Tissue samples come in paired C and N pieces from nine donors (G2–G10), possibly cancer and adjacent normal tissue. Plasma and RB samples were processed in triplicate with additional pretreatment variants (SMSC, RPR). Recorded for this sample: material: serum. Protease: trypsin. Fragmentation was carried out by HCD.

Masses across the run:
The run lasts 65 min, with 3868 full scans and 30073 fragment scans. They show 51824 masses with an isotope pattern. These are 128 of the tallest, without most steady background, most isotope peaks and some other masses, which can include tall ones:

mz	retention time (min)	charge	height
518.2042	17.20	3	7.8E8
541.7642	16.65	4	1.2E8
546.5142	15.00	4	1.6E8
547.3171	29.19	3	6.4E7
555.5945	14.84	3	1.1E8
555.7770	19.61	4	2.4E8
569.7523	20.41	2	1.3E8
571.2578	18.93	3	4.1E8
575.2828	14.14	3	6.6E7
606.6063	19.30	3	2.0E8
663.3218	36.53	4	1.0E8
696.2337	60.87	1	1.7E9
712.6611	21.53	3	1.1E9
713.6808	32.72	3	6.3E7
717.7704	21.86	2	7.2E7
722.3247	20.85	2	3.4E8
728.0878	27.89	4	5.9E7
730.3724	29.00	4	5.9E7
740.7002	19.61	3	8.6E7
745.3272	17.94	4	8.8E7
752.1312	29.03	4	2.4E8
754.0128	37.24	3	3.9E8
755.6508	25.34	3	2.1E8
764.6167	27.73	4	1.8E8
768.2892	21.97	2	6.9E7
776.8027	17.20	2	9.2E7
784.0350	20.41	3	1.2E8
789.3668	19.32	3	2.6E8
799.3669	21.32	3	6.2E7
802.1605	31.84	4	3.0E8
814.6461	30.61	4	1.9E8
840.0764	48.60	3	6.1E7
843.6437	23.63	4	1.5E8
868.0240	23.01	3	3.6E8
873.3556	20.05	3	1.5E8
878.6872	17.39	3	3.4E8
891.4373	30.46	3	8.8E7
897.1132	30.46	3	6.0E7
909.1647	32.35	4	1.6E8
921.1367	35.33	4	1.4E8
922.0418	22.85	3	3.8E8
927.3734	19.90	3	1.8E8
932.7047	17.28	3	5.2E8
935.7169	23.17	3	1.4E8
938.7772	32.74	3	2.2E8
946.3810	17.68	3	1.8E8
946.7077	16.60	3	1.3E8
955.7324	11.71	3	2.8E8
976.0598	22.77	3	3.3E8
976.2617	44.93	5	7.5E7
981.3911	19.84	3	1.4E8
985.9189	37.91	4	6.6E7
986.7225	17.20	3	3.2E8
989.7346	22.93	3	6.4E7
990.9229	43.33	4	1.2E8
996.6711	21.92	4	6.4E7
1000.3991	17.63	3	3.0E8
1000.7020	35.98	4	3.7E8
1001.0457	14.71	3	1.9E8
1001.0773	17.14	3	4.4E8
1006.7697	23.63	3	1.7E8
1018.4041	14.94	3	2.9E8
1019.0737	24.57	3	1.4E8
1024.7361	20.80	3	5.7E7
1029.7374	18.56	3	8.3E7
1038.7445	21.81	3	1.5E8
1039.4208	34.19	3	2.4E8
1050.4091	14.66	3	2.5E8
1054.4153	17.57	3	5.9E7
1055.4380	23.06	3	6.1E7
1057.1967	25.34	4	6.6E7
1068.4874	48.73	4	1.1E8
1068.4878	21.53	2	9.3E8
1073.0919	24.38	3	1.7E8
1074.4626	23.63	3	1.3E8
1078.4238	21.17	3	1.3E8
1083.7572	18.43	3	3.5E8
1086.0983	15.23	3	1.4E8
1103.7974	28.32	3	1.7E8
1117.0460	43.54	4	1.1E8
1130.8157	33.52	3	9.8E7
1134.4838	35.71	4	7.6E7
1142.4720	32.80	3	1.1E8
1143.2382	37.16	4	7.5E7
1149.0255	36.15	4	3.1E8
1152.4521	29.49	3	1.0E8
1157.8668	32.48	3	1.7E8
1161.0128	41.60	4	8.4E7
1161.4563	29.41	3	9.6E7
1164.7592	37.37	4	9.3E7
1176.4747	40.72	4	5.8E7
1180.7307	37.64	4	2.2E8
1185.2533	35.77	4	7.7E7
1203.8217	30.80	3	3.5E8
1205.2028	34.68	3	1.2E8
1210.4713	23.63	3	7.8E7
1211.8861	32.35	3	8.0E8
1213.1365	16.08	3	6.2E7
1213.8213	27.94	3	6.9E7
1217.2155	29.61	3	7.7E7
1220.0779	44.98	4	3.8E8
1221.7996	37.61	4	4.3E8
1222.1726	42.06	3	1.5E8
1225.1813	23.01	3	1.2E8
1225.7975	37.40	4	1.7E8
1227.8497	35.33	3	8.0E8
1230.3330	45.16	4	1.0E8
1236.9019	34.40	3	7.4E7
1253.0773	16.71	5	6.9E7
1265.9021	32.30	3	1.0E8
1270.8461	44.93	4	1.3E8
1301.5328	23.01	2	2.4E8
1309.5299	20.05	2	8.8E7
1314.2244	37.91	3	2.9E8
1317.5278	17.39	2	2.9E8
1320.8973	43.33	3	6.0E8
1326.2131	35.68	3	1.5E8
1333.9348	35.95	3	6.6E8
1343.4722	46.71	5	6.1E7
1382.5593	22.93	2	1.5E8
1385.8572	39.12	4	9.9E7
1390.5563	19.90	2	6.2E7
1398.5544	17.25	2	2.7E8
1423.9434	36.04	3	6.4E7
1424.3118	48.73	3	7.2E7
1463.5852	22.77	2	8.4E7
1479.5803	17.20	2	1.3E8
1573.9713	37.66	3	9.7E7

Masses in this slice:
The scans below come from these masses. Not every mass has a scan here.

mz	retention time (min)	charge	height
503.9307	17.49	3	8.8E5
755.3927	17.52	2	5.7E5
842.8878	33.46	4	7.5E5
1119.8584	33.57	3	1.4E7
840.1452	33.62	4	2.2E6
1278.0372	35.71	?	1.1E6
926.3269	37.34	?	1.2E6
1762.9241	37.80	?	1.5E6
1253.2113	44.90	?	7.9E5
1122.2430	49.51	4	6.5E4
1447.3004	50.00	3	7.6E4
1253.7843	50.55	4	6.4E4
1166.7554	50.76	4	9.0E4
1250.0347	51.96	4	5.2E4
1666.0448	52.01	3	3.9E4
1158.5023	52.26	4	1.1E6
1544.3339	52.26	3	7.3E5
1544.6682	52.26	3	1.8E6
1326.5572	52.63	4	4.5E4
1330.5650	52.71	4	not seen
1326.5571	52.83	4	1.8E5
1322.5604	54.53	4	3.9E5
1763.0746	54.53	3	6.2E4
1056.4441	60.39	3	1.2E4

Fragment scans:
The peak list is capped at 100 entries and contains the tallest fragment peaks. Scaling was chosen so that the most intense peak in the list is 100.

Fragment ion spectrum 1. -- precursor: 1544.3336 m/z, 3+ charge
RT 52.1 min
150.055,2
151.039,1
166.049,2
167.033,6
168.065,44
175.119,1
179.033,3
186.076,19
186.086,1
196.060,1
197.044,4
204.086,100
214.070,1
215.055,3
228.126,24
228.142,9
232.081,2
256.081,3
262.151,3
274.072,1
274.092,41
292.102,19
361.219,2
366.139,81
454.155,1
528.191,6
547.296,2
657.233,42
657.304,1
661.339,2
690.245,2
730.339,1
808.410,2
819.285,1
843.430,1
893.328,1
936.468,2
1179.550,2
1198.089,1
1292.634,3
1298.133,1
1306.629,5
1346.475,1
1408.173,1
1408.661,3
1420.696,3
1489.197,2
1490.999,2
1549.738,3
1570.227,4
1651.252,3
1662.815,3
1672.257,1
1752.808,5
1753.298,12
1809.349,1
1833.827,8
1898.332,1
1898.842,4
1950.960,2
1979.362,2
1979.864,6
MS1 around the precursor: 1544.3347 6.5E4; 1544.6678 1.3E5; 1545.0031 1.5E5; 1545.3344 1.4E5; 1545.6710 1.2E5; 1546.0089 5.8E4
Interpretation: MLNTSSLLEQLNEQFNWVSR with an N-glycan of about 2222 Da, composition not settled
Estimated probability: 90%
Could also be: nothing close
Fragment matches:
oxonium HexNAc-2H2O: 168.065
y1: 175.119
oxonium HexNAc-H2O: 186.076
oxonium HexNAc: 204.086
y2: 262.151
oxonium NeuAc-H2O: 274.092
oxonium NeuAc: 292.102
y3: 361.219
oxonium HexHexNAc: 366.139
oxonium Hex2HexNAc: 528.191
y4: 547.296
oxonium HexHexNAcNeuAc: 657.233
y5: 661.339
b7-NH3: 730.339
y6: 808.410
b8-NH3: 843.430
y7: 936.468
y9: 1179.550
y10: 1292.634
Y1^2: 1306.629
Y2^2: 1408.173
y11: 1420.696
Y3^2: 1489.197
y12: 1549.738
Y4^2: 1570.227
Y5^2: 1651.252
y13: 1662.815

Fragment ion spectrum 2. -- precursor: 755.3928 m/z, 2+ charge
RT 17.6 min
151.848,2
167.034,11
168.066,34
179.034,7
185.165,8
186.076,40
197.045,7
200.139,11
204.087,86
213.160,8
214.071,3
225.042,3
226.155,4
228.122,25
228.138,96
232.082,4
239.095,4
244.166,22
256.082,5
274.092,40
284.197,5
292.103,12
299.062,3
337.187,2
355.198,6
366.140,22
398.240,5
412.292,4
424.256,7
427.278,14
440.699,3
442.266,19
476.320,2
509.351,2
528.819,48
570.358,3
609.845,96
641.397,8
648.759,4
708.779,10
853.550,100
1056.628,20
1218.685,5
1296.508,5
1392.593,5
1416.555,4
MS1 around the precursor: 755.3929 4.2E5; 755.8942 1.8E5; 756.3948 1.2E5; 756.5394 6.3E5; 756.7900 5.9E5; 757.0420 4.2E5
Interpretation: VLAKPT[Glycan:O-HexNAc1Hex1NeuAc1]PK
Estimated probability: 90%
Could also be: nothing close
Fragment matches:
oxonium HexNAc-2H2O: 168.066
a2: 185.165
oxonium HexNAc-H2O: 186.076
internal AK: 200.139
oxonium HexNAc: 204.087
b2: 213.160
y2-H2O: 226.155
y2: 244.166
oxonium NeuAc-H2O: 274.092
b3: 284.197
oxonium NeuAc: 292.103
oxonium HexHexNAc: 366.140
internal AKPT: 398.240
b4: 412.292
y4-H2O: 424.256
Y0^2: 427.278
y4: 442.266
b5: 509.351
Y1^2: 528.819
y5: 570.358
y6: 641.397
Y0: 853.550
Y1: 1056.628

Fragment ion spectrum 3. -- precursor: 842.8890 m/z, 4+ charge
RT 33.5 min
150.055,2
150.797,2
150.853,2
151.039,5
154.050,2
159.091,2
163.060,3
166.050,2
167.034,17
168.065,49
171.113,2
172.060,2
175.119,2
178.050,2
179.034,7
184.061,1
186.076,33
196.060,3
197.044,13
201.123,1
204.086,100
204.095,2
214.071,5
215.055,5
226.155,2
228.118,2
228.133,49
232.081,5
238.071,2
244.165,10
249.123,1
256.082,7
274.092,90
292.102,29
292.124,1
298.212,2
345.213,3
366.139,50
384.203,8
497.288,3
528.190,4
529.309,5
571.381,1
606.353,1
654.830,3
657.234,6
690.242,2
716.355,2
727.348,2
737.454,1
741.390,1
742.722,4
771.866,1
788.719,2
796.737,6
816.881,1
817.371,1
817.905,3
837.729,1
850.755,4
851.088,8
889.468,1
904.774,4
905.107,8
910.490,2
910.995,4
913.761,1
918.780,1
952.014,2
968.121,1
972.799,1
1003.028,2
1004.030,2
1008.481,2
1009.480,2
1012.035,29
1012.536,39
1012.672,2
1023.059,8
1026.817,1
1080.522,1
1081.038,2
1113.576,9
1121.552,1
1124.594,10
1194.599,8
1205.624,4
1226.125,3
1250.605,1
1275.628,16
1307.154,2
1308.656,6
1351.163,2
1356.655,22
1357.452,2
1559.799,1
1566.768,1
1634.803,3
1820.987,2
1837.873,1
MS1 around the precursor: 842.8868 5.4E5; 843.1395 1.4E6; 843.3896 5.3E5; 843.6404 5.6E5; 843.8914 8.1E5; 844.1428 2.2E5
Interpretation: VFHIHN[Glycan:HexNAc3Hex4NeuAc1]ESWVLLTPK
Estimated probability: 90%
Could also be: nothing close
Fragment matches:
Imm-W: 159.091
oxonium HexNAc-2H2O: 168.065
oxonium HexNAc-H2O: 186.076
oxonium HexNAc: 204.086
y2-H2O: 226.155
y2: 244.165
oxonium NeuAc-H2O: 274.092
oxonium NeuAc: 292.102
y3: 345.213
oxonium HexHexNAc: 366.139
b3: 384.203
b4: 497.288
oxonium Hex2HexNAc: 528.190
y5: 571.381
oxonium HexHexNAcNeuAc: 657.234
Y2^3: 742.722
Y3^3: 796.737
Y4^3: 850.755
Y4^3 13C: 851.088
Y5^3: 904.774
Y5^3 13C: 905.107
Y0^2: 910.490
Y0^2 13C: 910.995
Y1^2: 1012.035
Y1^2 13C: 1012.536
Y2^2: 1113.576
Y3^2: 1194.599
Y4^2: 1275.628
Y5^2: 1356.655
b13-NH3: 1559.799

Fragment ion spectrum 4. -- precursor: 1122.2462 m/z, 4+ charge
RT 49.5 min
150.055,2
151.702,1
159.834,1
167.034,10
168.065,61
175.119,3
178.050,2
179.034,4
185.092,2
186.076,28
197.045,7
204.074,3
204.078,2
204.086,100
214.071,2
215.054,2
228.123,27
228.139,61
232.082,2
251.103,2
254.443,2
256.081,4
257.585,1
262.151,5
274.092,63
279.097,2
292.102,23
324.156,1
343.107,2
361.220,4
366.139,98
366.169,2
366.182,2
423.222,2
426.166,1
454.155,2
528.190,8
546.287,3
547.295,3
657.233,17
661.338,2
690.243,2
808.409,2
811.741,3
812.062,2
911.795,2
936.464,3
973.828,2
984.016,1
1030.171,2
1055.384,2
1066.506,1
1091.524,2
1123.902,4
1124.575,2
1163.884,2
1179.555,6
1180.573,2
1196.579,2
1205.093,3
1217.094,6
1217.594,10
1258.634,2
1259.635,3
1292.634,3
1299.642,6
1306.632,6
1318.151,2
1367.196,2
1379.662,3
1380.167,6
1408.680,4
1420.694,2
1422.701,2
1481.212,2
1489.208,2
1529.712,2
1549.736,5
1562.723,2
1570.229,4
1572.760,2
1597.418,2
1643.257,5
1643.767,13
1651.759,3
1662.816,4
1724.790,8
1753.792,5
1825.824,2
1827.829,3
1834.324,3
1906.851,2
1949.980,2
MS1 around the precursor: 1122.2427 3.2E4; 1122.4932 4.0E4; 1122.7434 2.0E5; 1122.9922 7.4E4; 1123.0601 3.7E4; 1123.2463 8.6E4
Interpretation: MLNTSSLLEQLNEQFNWVSR, glycosylated (about 2077 Da of glycan, composition uncertain)
Estimated probability: 90%
Could also be: nothing close
Fragment matches:
oxonium HexNAc-2H2O: 168.065
y1: 175.119
oxonium HexNAc-H2O: 186.076
oxonium HexNAc: 204.086
y2: 262.151
y3: 361.220
oxonium HexHexNAc: 366.139
oxonium Hex2HexNAc: 528.190
y4: 547.295
y5: 661.338
y6: 808.409
y7: 936.464
y9: 1179.555
Y0^2: 1205.093
y10: 1292.634
Y1^2: 1306.632
Y1+Fuc^2: 1379.662
Y1+Fuc^2 13C: 1380.167
y11: 1420.694
Y2+Fuc^2: 1481.212
Y3^2: 1489.208
y12: 1549.736
Y4^2: 1570.229
y13: 1662.816
y16: 1949.980

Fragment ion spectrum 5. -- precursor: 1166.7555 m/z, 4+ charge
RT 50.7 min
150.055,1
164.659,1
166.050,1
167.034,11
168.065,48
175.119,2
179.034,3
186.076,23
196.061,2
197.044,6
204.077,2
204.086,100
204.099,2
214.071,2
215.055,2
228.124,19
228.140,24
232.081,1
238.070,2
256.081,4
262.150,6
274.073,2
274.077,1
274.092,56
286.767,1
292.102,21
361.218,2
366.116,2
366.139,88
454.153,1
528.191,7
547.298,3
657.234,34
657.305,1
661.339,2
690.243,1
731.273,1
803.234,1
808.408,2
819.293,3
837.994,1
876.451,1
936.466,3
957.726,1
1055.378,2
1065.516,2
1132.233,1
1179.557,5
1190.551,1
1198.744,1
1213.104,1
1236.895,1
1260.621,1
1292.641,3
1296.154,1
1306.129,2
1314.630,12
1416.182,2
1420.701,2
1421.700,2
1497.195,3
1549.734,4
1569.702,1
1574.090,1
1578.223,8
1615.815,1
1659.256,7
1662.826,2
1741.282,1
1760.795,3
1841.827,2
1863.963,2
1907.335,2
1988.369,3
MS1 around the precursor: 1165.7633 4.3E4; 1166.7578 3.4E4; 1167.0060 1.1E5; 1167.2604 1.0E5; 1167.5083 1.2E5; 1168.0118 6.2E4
Interpretation: M[Oxidation]LN[Glycan:HexNAc4Hex7NeuAc1]TSSLLEQLNEQFNWVSR at M+1
Estimated probability: 90%
Could also be: nothing close
Fragment matches:
oxonium HexNAc-2H2O: 168.065
y1: 175.119
oxonium HexNAc-H2O: 186.076
oxonium HexNAc: 204.086
y2: 262.150
oxonium NeuAc-H2O: 274.092
oxonium NeuAc: 292.102
y3: 361.218
oxonium HexHexNAc: 366.139
oxonium Hex2HexNAc: 528.191
y4: 547.298
oxonium HexHexNAcNeuAc: 657.234
y5: 661.339
y6: 808.408
b8: 876.451
y7: 936.466
y8: 1065.516
y9: 1179.557
Y0^2: 1213.104
y10: 1292.641
Y1^2: 1314.630
Y2^2: 1416.182
y11: 1420.701
y11 13C: 1421.700
Y3^2: 1497.195
y12: 1549.734
Y4^2: 1578.223
Y5^2: 1659.256
y13: 1662.826

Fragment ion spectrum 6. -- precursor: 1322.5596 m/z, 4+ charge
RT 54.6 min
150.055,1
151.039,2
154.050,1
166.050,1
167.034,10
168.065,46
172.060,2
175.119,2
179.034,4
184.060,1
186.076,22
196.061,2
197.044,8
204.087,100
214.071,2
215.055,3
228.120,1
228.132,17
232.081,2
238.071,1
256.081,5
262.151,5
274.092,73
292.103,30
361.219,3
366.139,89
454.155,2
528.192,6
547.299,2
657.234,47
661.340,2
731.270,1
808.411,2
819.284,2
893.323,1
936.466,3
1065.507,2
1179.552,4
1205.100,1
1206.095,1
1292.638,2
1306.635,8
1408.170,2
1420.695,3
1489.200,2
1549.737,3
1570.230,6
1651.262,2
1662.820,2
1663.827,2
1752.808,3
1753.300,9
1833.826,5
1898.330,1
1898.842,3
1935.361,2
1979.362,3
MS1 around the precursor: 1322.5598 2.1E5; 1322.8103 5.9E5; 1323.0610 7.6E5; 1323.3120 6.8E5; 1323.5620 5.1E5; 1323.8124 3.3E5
Interpretation: MLNTSSLLEQLNEQFNWVSR carrying about 2878 Da of N-glycan of unsettled composition
Estimated probability: 90%
Could also be: nothing close
Fragment matches:
oxonium HexNAc-2H2O: 168.065
y1: 175.119
oxonium HexNAc-H2O: 186.076
oxonium HexNAc: 204.087
internal LN: 228.132
y2: 262.151
oxonium NeuAc-H2O: 274.092
oxonium NeuAc: 292.103
y3: 361.219
oxonium HexHexNAc: 366.139
oxonium Hex2HexNAc: 528.192
y4: 547.299
oxonium HexHexNAcNeuAc: 657.234
y5: 661.340
y6: 808.411
y7: 936.466
y8: 1065.507
y9: 1179.552
Y0^2: 1205.100
y10: 1292.638
Y1^2: 1306.635
Y2^2: 1408.170
y11: 1420.695
Y3^2: 1489.200
y12: 1549.737
Y4^2: 1570.230
Y5^2: 1651.262
y13: 1662.820
y13 13C: 1663.827

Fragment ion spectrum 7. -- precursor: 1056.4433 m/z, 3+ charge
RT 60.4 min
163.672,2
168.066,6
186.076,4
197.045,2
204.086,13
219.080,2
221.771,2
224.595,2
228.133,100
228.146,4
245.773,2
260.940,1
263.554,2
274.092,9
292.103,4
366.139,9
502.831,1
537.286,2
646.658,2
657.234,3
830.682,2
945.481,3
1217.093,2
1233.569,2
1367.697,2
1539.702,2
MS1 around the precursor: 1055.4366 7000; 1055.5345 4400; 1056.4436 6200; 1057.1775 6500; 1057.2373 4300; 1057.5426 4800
Interpretation: unknown

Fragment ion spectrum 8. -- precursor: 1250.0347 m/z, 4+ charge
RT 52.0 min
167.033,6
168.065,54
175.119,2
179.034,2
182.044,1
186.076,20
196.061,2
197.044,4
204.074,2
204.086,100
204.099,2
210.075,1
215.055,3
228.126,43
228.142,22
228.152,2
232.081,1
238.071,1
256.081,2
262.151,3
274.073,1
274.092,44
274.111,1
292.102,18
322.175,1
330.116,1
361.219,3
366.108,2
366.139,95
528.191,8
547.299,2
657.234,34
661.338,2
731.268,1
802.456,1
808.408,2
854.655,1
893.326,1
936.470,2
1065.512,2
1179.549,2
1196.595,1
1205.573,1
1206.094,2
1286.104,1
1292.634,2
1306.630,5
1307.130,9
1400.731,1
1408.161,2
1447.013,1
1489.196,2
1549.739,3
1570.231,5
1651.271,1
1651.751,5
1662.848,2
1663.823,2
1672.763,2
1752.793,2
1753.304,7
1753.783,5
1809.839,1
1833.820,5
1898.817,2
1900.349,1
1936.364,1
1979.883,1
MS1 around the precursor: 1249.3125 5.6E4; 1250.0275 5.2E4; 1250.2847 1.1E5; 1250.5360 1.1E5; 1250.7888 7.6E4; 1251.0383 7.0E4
Interpretation: MLNTSSLLEQLNEQFNWVSR, glycosylated (about 2588 Da of glycan, composition uncertain)
Estimated probability: 90%
Could also be: nothing close
Fragment matches:
oxonium HexNAc-2H2O: 168.065
y1: 175.119
oxonium HexNAc-H2O: 186.076
oxonium HexNAc: 204.086
y2: 262.151
y3: 361.219
oxonium HexHexNAc: 366.139
oxonium Hex2HexNAc: 528.191
y4: 547.299
y5: 661.338
y6: 808.408
y7: 936.470
y8: 1065.512
y9: 1179.549
y10: 1292.634
Y1^2: 1306.630
Y1^2 13C: 1307.130
Y2^2: 1408.161
Y3^2: 1489.196
y12: 1549.739
Y4^2: 1570.231
Y5^2: 1651.271

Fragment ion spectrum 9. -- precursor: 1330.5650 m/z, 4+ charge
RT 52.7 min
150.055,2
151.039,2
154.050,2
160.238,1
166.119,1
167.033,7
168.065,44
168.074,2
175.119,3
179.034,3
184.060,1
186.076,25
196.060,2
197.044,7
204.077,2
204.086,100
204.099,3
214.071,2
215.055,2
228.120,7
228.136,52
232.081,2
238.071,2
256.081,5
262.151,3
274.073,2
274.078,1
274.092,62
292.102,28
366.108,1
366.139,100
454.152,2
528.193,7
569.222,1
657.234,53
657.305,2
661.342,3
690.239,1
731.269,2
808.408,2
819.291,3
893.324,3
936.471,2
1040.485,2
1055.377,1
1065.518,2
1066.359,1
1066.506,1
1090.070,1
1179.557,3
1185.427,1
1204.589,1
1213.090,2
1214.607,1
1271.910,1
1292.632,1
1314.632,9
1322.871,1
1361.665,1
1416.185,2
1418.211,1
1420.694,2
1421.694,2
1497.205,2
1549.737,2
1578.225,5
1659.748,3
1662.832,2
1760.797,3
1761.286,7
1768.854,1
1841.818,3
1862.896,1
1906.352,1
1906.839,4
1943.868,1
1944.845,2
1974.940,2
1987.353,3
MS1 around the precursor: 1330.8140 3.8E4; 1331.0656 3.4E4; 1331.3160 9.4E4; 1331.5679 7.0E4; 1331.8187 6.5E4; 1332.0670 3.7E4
Interpretation: M[Oxidation]LNTSSLLEQLNEQFNWVSR with an N-glycan of about 2894 Da, composition not settled
Estimated probability: 90%
Could also be: nothing close
Fragment matches:
oxonium HexNAc-2H2O: 168.065
y1: 175.119
oxonium HexNAc-H2O: 186.076
oxonium HexNAc: 204.086
internal LN: 228.136
y2: 262.151
oxonium NeuAc-H2O: 274.092
oxonium NeuAc: 292.102
oxonium HexHexNAc: 366.139
oxonium Hex2HexNAc: 528.193
oxonium HexHexNAcNeuAc: 657.234
y5: 661.342
y6: 808.408
y7: 936.471
y8: 1065.518
y9: 1179.557
Y0^2: 1213.090
y10: 1292.632
Y1^2: 1314.632
Y2^2: 1416.185
y11: 1420.694
y11 13C: 1421.694
Y3^2: 1497.205
y12: 1549.737
Y4^2: 1578.225
y13: 1662.832

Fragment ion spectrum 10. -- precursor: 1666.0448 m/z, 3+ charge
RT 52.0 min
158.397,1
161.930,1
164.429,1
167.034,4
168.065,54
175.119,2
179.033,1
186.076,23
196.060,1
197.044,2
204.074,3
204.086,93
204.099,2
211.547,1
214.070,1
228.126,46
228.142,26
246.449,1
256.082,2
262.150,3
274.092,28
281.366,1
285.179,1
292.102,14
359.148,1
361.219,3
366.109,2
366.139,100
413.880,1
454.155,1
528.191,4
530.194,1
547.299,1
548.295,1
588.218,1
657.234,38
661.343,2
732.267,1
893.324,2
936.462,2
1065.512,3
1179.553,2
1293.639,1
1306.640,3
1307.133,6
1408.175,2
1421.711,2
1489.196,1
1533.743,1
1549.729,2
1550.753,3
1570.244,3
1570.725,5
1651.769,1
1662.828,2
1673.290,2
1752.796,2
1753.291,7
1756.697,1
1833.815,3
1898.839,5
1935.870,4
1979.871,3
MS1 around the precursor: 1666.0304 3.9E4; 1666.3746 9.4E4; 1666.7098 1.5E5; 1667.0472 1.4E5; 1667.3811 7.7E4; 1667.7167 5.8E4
Interpretation: MLNTSSLLEQLNEQFNWVSR plus an N-glycan near 2587 Da; its composition is open
Estimated probability: 90%
Could also be: nothing close
Fragment matches:
oxonium HexNAc-2H2O: 168.065
y1: 175.119
oxonium HexNAc-H2O: 186.076
oxonium HexNAc: 204.086
y2: 262.150
oxonium NeuAc-H2O: 274.092
oxonium NeuAc: 292.102
y3: 361.219
oxonium HexHexNAc: 366.139
oxonium Hex2HexNAc: 528.191
y4: 547.299
oxonium HexHexNAcNeuAc: 657.234
y5: 661.343
y7: 936.462
y8: 1065.512
y9: 1179.553
Y1^2: 1306.640
Y1^2 13C: 1307.133
Y2^2: 1408.175
Y3^2: 1489.196
y12: 1549.729
y13: 1662.828

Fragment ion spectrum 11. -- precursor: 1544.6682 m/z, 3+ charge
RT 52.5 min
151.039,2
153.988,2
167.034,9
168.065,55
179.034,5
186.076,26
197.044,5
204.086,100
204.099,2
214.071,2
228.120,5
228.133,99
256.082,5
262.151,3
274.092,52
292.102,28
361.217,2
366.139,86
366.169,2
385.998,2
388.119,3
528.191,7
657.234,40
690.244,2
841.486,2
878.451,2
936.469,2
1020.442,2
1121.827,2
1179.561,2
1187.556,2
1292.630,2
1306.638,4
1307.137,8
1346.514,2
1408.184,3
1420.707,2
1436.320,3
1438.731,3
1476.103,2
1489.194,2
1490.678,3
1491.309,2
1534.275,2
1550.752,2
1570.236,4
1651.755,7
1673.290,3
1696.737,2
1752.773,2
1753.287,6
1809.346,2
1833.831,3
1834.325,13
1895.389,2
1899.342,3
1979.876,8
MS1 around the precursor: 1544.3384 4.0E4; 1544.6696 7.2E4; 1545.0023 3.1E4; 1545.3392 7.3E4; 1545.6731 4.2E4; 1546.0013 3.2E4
Interpretation: MLNTSSLLEQLNEQFNWVSR with an N-glycan of about 2223 Da, composition not settled
Estimated probability: 90%
Could also be: nothing close
Fragment matches:
oxonium HexNAc-2H2O: 168.065
oxonium HexNAc-H2O: 186.076
oxonium HexNAc: 204.086
internal LN: 228.133
y2: 262.151
y3: 361.217
oxonium HexHexNAc: 366.139
oxonium Hex2HexNAc: 528.191
y7: 936.469
y9: 1179.561
y10: 1292.630
Y1^2: 1306.638
Y1^2 13C: 1307.137
Y2^2: 1408.184
y11: 1420.707
Y3^2: 1489.194
Y4^2: 1570.236

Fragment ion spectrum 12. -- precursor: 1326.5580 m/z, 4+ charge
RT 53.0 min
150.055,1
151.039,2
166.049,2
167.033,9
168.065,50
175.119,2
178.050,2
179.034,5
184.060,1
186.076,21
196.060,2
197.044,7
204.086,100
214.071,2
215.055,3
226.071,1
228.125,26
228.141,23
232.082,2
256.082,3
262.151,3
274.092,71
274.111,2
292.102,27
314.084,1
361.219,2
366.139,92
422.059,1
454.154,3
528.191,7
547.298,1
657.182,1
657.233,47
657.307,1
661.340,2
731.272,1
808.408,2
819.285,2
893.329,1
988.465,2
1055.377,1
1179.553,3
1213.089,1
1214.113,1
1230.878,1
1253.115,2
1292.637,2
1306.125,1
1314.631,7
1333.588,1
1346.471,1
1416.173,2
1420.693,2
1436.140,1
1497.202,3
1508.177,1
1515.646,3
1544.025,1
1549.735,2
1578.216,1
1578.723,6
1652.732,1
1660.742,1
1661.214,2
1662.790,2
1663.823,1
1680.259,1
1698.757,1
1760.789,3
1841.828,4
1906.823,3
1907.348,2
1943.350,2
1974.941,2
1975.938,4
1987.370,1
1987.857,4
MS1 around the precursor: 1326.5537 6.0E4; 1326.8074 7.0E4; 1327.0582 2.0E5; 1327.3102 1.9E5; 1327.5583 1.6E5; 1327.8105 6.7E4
Interpretation: M[Oxidation]LNTSSLLEQLNEQFNWVSR plus an N-glycan near 2878 Da; its composition is open
Estimated probability: 90%
Could also be: nothing close
Fragment matches:
oxonium HexNAc-2H2O: 168.065
y1: 175.119
oxonium HexNAc-H2O: 186.076
oxonium HexNAc: 204.086
y2: 262.151
oxonium NeuAc-H2O: 274.092
oxonium NeuAc: 292.102
y3: 361.219
oxonium HexHexNAc: 366.139
oxonium Hex2HexNAc: 528.191
y4: 547.298
oxonium HexHexNAcNeuAc: 657.233
y5: 661.340
y6: 808.408
b9-NH3: 988.465
y9: 1179.553
Y0^2: 1213.089
y10: 1292.637
Y1^2: 1314.631
Y2^2: 1416.173
y11: 1420.693
Y3^2: 1497.202
y12: 1549.735
Y4^2: 1578.216

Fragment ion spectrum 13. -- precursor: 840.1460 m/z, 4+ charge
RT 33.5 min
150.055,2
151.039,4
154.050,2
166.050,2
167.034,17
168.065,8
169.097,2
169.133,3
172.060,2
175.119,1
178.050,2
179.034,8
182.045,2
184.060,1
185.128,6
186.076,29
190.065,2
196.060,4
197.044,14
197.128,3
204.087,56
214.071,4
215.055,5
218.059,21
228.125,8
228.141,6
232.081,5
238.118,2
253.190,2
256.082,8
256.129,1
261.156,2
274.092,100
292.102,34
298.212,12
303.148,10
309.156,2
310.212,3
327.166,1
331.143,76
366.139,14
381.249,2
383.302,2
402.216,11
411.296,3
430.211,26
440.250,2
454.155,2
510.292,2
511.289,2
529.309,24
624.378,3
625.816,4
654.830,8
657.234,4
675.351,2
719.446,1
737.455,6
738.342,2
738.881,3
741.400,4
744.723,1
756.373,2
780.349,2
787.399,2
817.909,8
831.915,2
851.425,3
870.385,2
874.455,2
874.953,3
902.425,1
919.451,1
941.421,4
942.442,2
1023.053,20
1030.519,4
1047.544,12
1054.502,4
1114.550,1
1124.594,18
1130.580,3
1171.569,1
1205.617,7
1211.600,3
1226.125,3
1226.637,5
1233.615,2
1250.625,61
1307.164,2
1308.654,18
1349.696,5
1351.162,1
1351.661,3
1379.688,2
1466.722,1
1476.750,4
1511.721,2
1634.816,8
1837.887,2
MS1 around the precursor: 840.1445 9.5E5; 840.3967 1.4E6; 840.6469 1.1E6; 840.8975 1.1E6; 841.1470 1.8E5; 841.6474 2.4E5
Interpretation: LAILPASAPPATSNPDPAVSR + O-linked sugar of composition HexNAc2Hex2NeuAc2 (+1312.455 Da) (site open)
Estimated probability: 90%
Could also be: nothing close
Fragment matches:
oxonium HexNAc-2H2O: 168.065
internal PA: 169.097
y1: 175.119
b2: 185.128
oxonium HexNAc-H2O: 186.076
oxonium HexNAc: 204.087
internal PAS-H2O: 238.118
internal PAS: 256.129
oxonium NeuAc-H2O: 274.092
oxonium NeuAc: 292.102
b3: 298.212
internal PASA: 327.166
oxonium HexHexNAc: 366.139
a4: 383.302
b4: 411.296
y5: 529.309
y13^2: 654.830
oxonium HexHexNAcNeuAc: 657.234
b8-H2O: 719.446
b8: 737.455
y17^2: 817.909
y18^2: 874.455
y18^2 13C: 874.953
Y0^2: 1023.053
y11: 1114.550
Y1^2: 1124.594
y12: 1211.600
y13: 1308.654
y14: 1379.688
y15: 1466.722
y17: 1634.816

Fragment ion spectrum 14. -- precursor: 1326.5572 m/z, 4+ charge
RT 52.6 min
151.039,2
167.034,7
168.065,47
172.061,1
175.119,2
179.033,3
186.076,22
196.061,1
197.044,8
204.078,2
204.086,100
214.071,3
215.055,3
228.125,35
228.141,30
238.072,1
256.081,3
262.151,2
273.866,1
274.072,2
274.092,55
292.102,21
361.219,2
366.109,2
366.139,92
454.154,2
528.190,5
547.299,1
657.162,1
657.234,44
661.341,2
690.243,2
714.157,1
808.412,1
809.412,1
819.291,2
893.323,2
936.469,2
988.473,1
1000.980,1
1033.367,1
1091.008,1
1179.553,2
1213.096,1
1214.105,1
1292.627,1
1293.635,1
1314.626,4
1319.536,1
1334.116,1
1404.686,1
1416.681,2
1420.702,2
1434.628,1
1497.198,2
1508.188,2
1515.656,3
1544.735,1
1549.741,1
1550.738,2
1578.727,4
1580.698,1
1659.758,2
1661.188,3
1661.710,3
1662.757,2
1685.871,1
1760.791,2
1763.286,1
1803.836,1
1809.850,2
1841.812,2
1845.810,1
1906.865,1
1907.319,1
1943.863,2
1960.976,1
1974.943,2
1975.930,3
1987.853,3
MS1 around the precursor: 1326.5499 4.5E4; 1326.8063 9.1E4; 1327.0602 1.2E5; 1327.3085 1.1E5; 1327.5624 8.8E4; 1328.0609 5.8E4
Interpretation: M[Oxidation]LNTSSLLEQLNEQFNWVSR carrying about 2878 Da of N-glycan of unsettled composition
Estimated probability: 90%
Could also be: nothing close
Fragment matches:
oxonium HexNAc-2H2O: 168.065
y1: 175.119
oxonium HexNAc-H2O: 186.076
oxonium HexNAc: 204.086
y2: 262.151
oxonium NeuAc-H2O: 274.092
oxonium NeuAc: 292.102
y3: 361.219
oxonium HexHexNAc: 366.139
oxonium Hex2HexNAc: 528.190
y4: 547.299
oxonium HexHexNAcNeuAc: 657.234
y5: 661.341
y6: 808.412
y7: 936.469
b9-NH3: 988.473
y9: 1179.553
Y0^2: 1213.096
Y1^2: 1314.626
y11: 1420.702
Y3^2: 1497.198
y12: 1549.741
y12 13C: 1550.738

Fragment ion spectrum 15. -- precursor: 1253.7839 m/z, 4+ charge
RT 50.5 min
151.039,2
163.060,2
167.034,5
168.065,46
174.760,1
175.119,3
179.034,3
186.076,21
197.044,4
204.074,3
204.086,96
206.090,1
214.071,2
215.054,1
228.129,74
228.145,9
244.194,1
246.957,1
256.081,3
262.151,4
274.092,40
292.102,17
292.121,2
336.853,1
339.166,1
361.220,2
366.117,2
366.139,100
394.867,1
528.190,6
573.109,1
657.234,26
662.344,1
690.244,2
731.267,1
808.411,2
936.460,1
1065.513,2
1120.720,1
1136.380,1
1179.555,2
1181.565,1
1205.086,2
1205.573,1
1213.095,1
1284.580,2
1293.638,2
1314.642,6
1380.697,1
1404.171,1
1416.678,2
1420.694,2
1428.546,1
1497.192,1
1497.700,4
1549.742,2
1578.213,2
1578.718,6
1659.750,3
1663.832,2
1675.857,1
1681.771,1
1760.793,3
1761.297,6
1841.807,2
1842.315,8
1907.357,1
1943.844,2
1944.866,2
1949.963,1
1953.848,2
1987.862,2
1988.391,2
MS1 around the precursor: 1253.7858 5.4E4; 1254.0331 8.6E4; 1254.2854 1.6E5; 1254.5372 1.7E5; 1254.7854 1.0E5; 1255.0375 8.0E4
Interpretation: M[Oxidation]LNTSSLLEQLNEQFNWVSR with an N-glycan of about 2587 Da, composition not settled
Estimated probability: 90%
Could also be: nothing close
Fragment matches:
oxonium HexNAc-2H2O: 168.065
y1: 175.119
oxonium HexNAc-H2O: 186.076
oxonium HexNAc: 204.086
y2: 262.151
oxonium NeuAc-H2O: 274.092
oxonium NeuAc: 292.102
y3: 361.220
oxonium HexHexNAc: 366.139
oxonium Hex2HexNAc: 528.190
oxonium HexHexNAcNeuAc: 657.234
y6: 808.411
y8: 1065.513
y9: 1179.555
Y0^2: 1213.095
Y1^2: 1314.642
y11: 1420.694
Y3^2: 1497.192
Y3^2 13C: 1497.700
y12: 1549.742
y16: 1949.963

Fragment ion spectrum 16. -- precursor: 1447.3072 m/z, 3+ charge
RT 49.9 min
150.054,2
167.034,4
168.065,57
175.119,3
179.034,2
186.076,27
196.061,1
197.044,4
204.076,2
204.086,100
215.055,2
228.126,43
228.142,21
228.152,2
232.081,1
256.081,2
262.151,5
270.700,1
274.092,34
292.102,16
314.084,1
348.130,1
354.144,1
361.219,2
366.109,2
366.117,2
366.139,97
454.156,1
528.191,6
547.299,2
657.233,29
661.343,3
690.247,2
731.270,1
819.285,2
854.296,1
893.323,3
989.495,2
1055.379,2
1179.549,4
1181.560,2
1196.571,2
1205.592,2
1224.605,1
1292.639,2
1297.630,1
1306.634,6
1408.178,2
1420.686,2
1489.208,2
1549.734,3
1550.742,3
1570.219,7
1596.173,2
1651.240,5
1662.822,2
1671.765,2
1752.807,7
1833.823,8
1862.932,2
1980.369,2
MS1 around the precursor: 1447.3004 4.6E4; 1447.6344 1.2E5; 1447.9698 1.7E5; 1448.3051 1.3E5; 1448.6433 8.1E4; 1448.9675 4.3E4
Interpretation: MLNTSSLLEQLNEQFNWVSR, glycosylated (about 1931 Da of glycan, composition uncertain)
Estimated probability: 90%
Could also be: nothing close
Fragment matches:
oxonium HexNAc-2H2O: 168.065
y1: 175.119
oxonium HexNAc-H2O: 186.076
oxonium HexNAc: 204.086
y2: 262.151
y3: 361.219
oxonium HexHexNAc: 366.139
oxonium Hex2HexNAc: 528.191
y4: 547.299
y5: 661.343
b9: 989.495
y9: 1179.549
y10: 1292.639
Y1^2: 1306.634
Y2^2: 1408.178
y11: 1420.686
Y3^2: 1489.208
y12: 1549.734
y12 13C: 1550.742
Y4^2: 1570.219
Y5^2: 1651.240
y13: 1662.822

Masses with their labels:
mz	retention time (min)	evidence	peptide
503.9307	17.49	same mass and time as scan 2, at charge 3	VLAKPT[Glycan:O-HexNAc1Hex1NeuAc1]PK
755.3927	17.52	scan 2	VLAKPT[Glycan:O-HexNAc1Hex1NeuAc1]PK
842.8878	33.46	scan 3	VFHIHN[Glycan:HexNAc3Hex4NeuAc1]ESWVLLTPK
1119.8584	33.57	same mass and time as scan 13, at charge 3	LAILPASAPPATSNPDPAVSR plus O-linked sugar of composition HexNAc2Hex2NeuAc2 (+1312.455 Da), site not determined
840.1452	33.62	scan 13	LAILPASAPPATSNPDPAVSR, carrying O-linked sugar of composition HexNAc2Hex2NeuAc2 (+1312.455 Da) at an undetermined site
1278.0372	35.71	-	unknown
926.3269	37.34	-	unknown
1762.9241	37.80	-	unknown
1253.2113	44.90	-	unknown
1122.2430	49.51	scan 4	MLNTSSLLEQLNEQFNWVSR carrying about 2077 Da of N-glycan of unsettled composition
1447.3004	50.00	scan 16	MLNTSSLLEQLNEQFNWVSR, glycosylated (about 1931 Da of glycan, composition uncertain)
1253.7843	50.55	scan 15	M[Oxidation]LNTSSLLEQLNEQFNWVSR with an N-glycan of about 2587 Da, composition not settled
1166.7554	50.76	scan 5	M[Oxidation]LN[Glycan:HexNAc4Hex7NeuAc1]TSSLLEQLNEQFNWVSR at M+1
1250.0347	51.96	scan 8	MLNTSSLLEQLNEQFNWVSR plus an N-glycan near 2588 Da; its composition is open
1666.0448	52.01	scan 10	MLNTSSLLEQLNEQFNWVSR carrying about 2587 Da of N-glycan of unsettled composition
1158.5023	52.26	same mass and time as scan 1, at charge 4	MLNTSSLLEQLNEQFNWVSR carrying about 2222 Da of N-glycan of unsettled composition
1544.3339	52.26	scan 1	MLNTSSLLEQLNEQFNWVSR plus an N-glycan near 2222 Da; its composition is open
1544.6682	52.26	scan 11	MLNTSSLLEQLNEQFNWVSR carrying about 2223 Da of N-glycan of unsettled composition
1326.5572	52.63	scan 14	M[Oxidation]LNTSSLLEQLNEQFNWVSR plus an N-glycan near 2878 Da; its composition is open
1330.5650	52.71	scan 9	M[Oxidation]LNTSSLLEQLNEQFNWVSR, glycosylated (about 2894 Da of glycan, composition uncertain)
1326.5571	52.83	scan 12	M[Oxidation]LNTSSLLEQLNEQFNWVSR with an N-glycan of about 2878 Da, composition not settled
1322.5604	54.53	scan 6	MLNTSSLLEQLNEQFNWVSR, glycosylated (about 2878 Da of glycan, composition uncertain)
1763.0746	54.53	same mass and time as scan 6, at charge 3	MLNTSSLLEQLNEQFNWVSR plus an N-glycan near 2878 Da; its composition is open
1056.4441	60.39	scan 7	unknown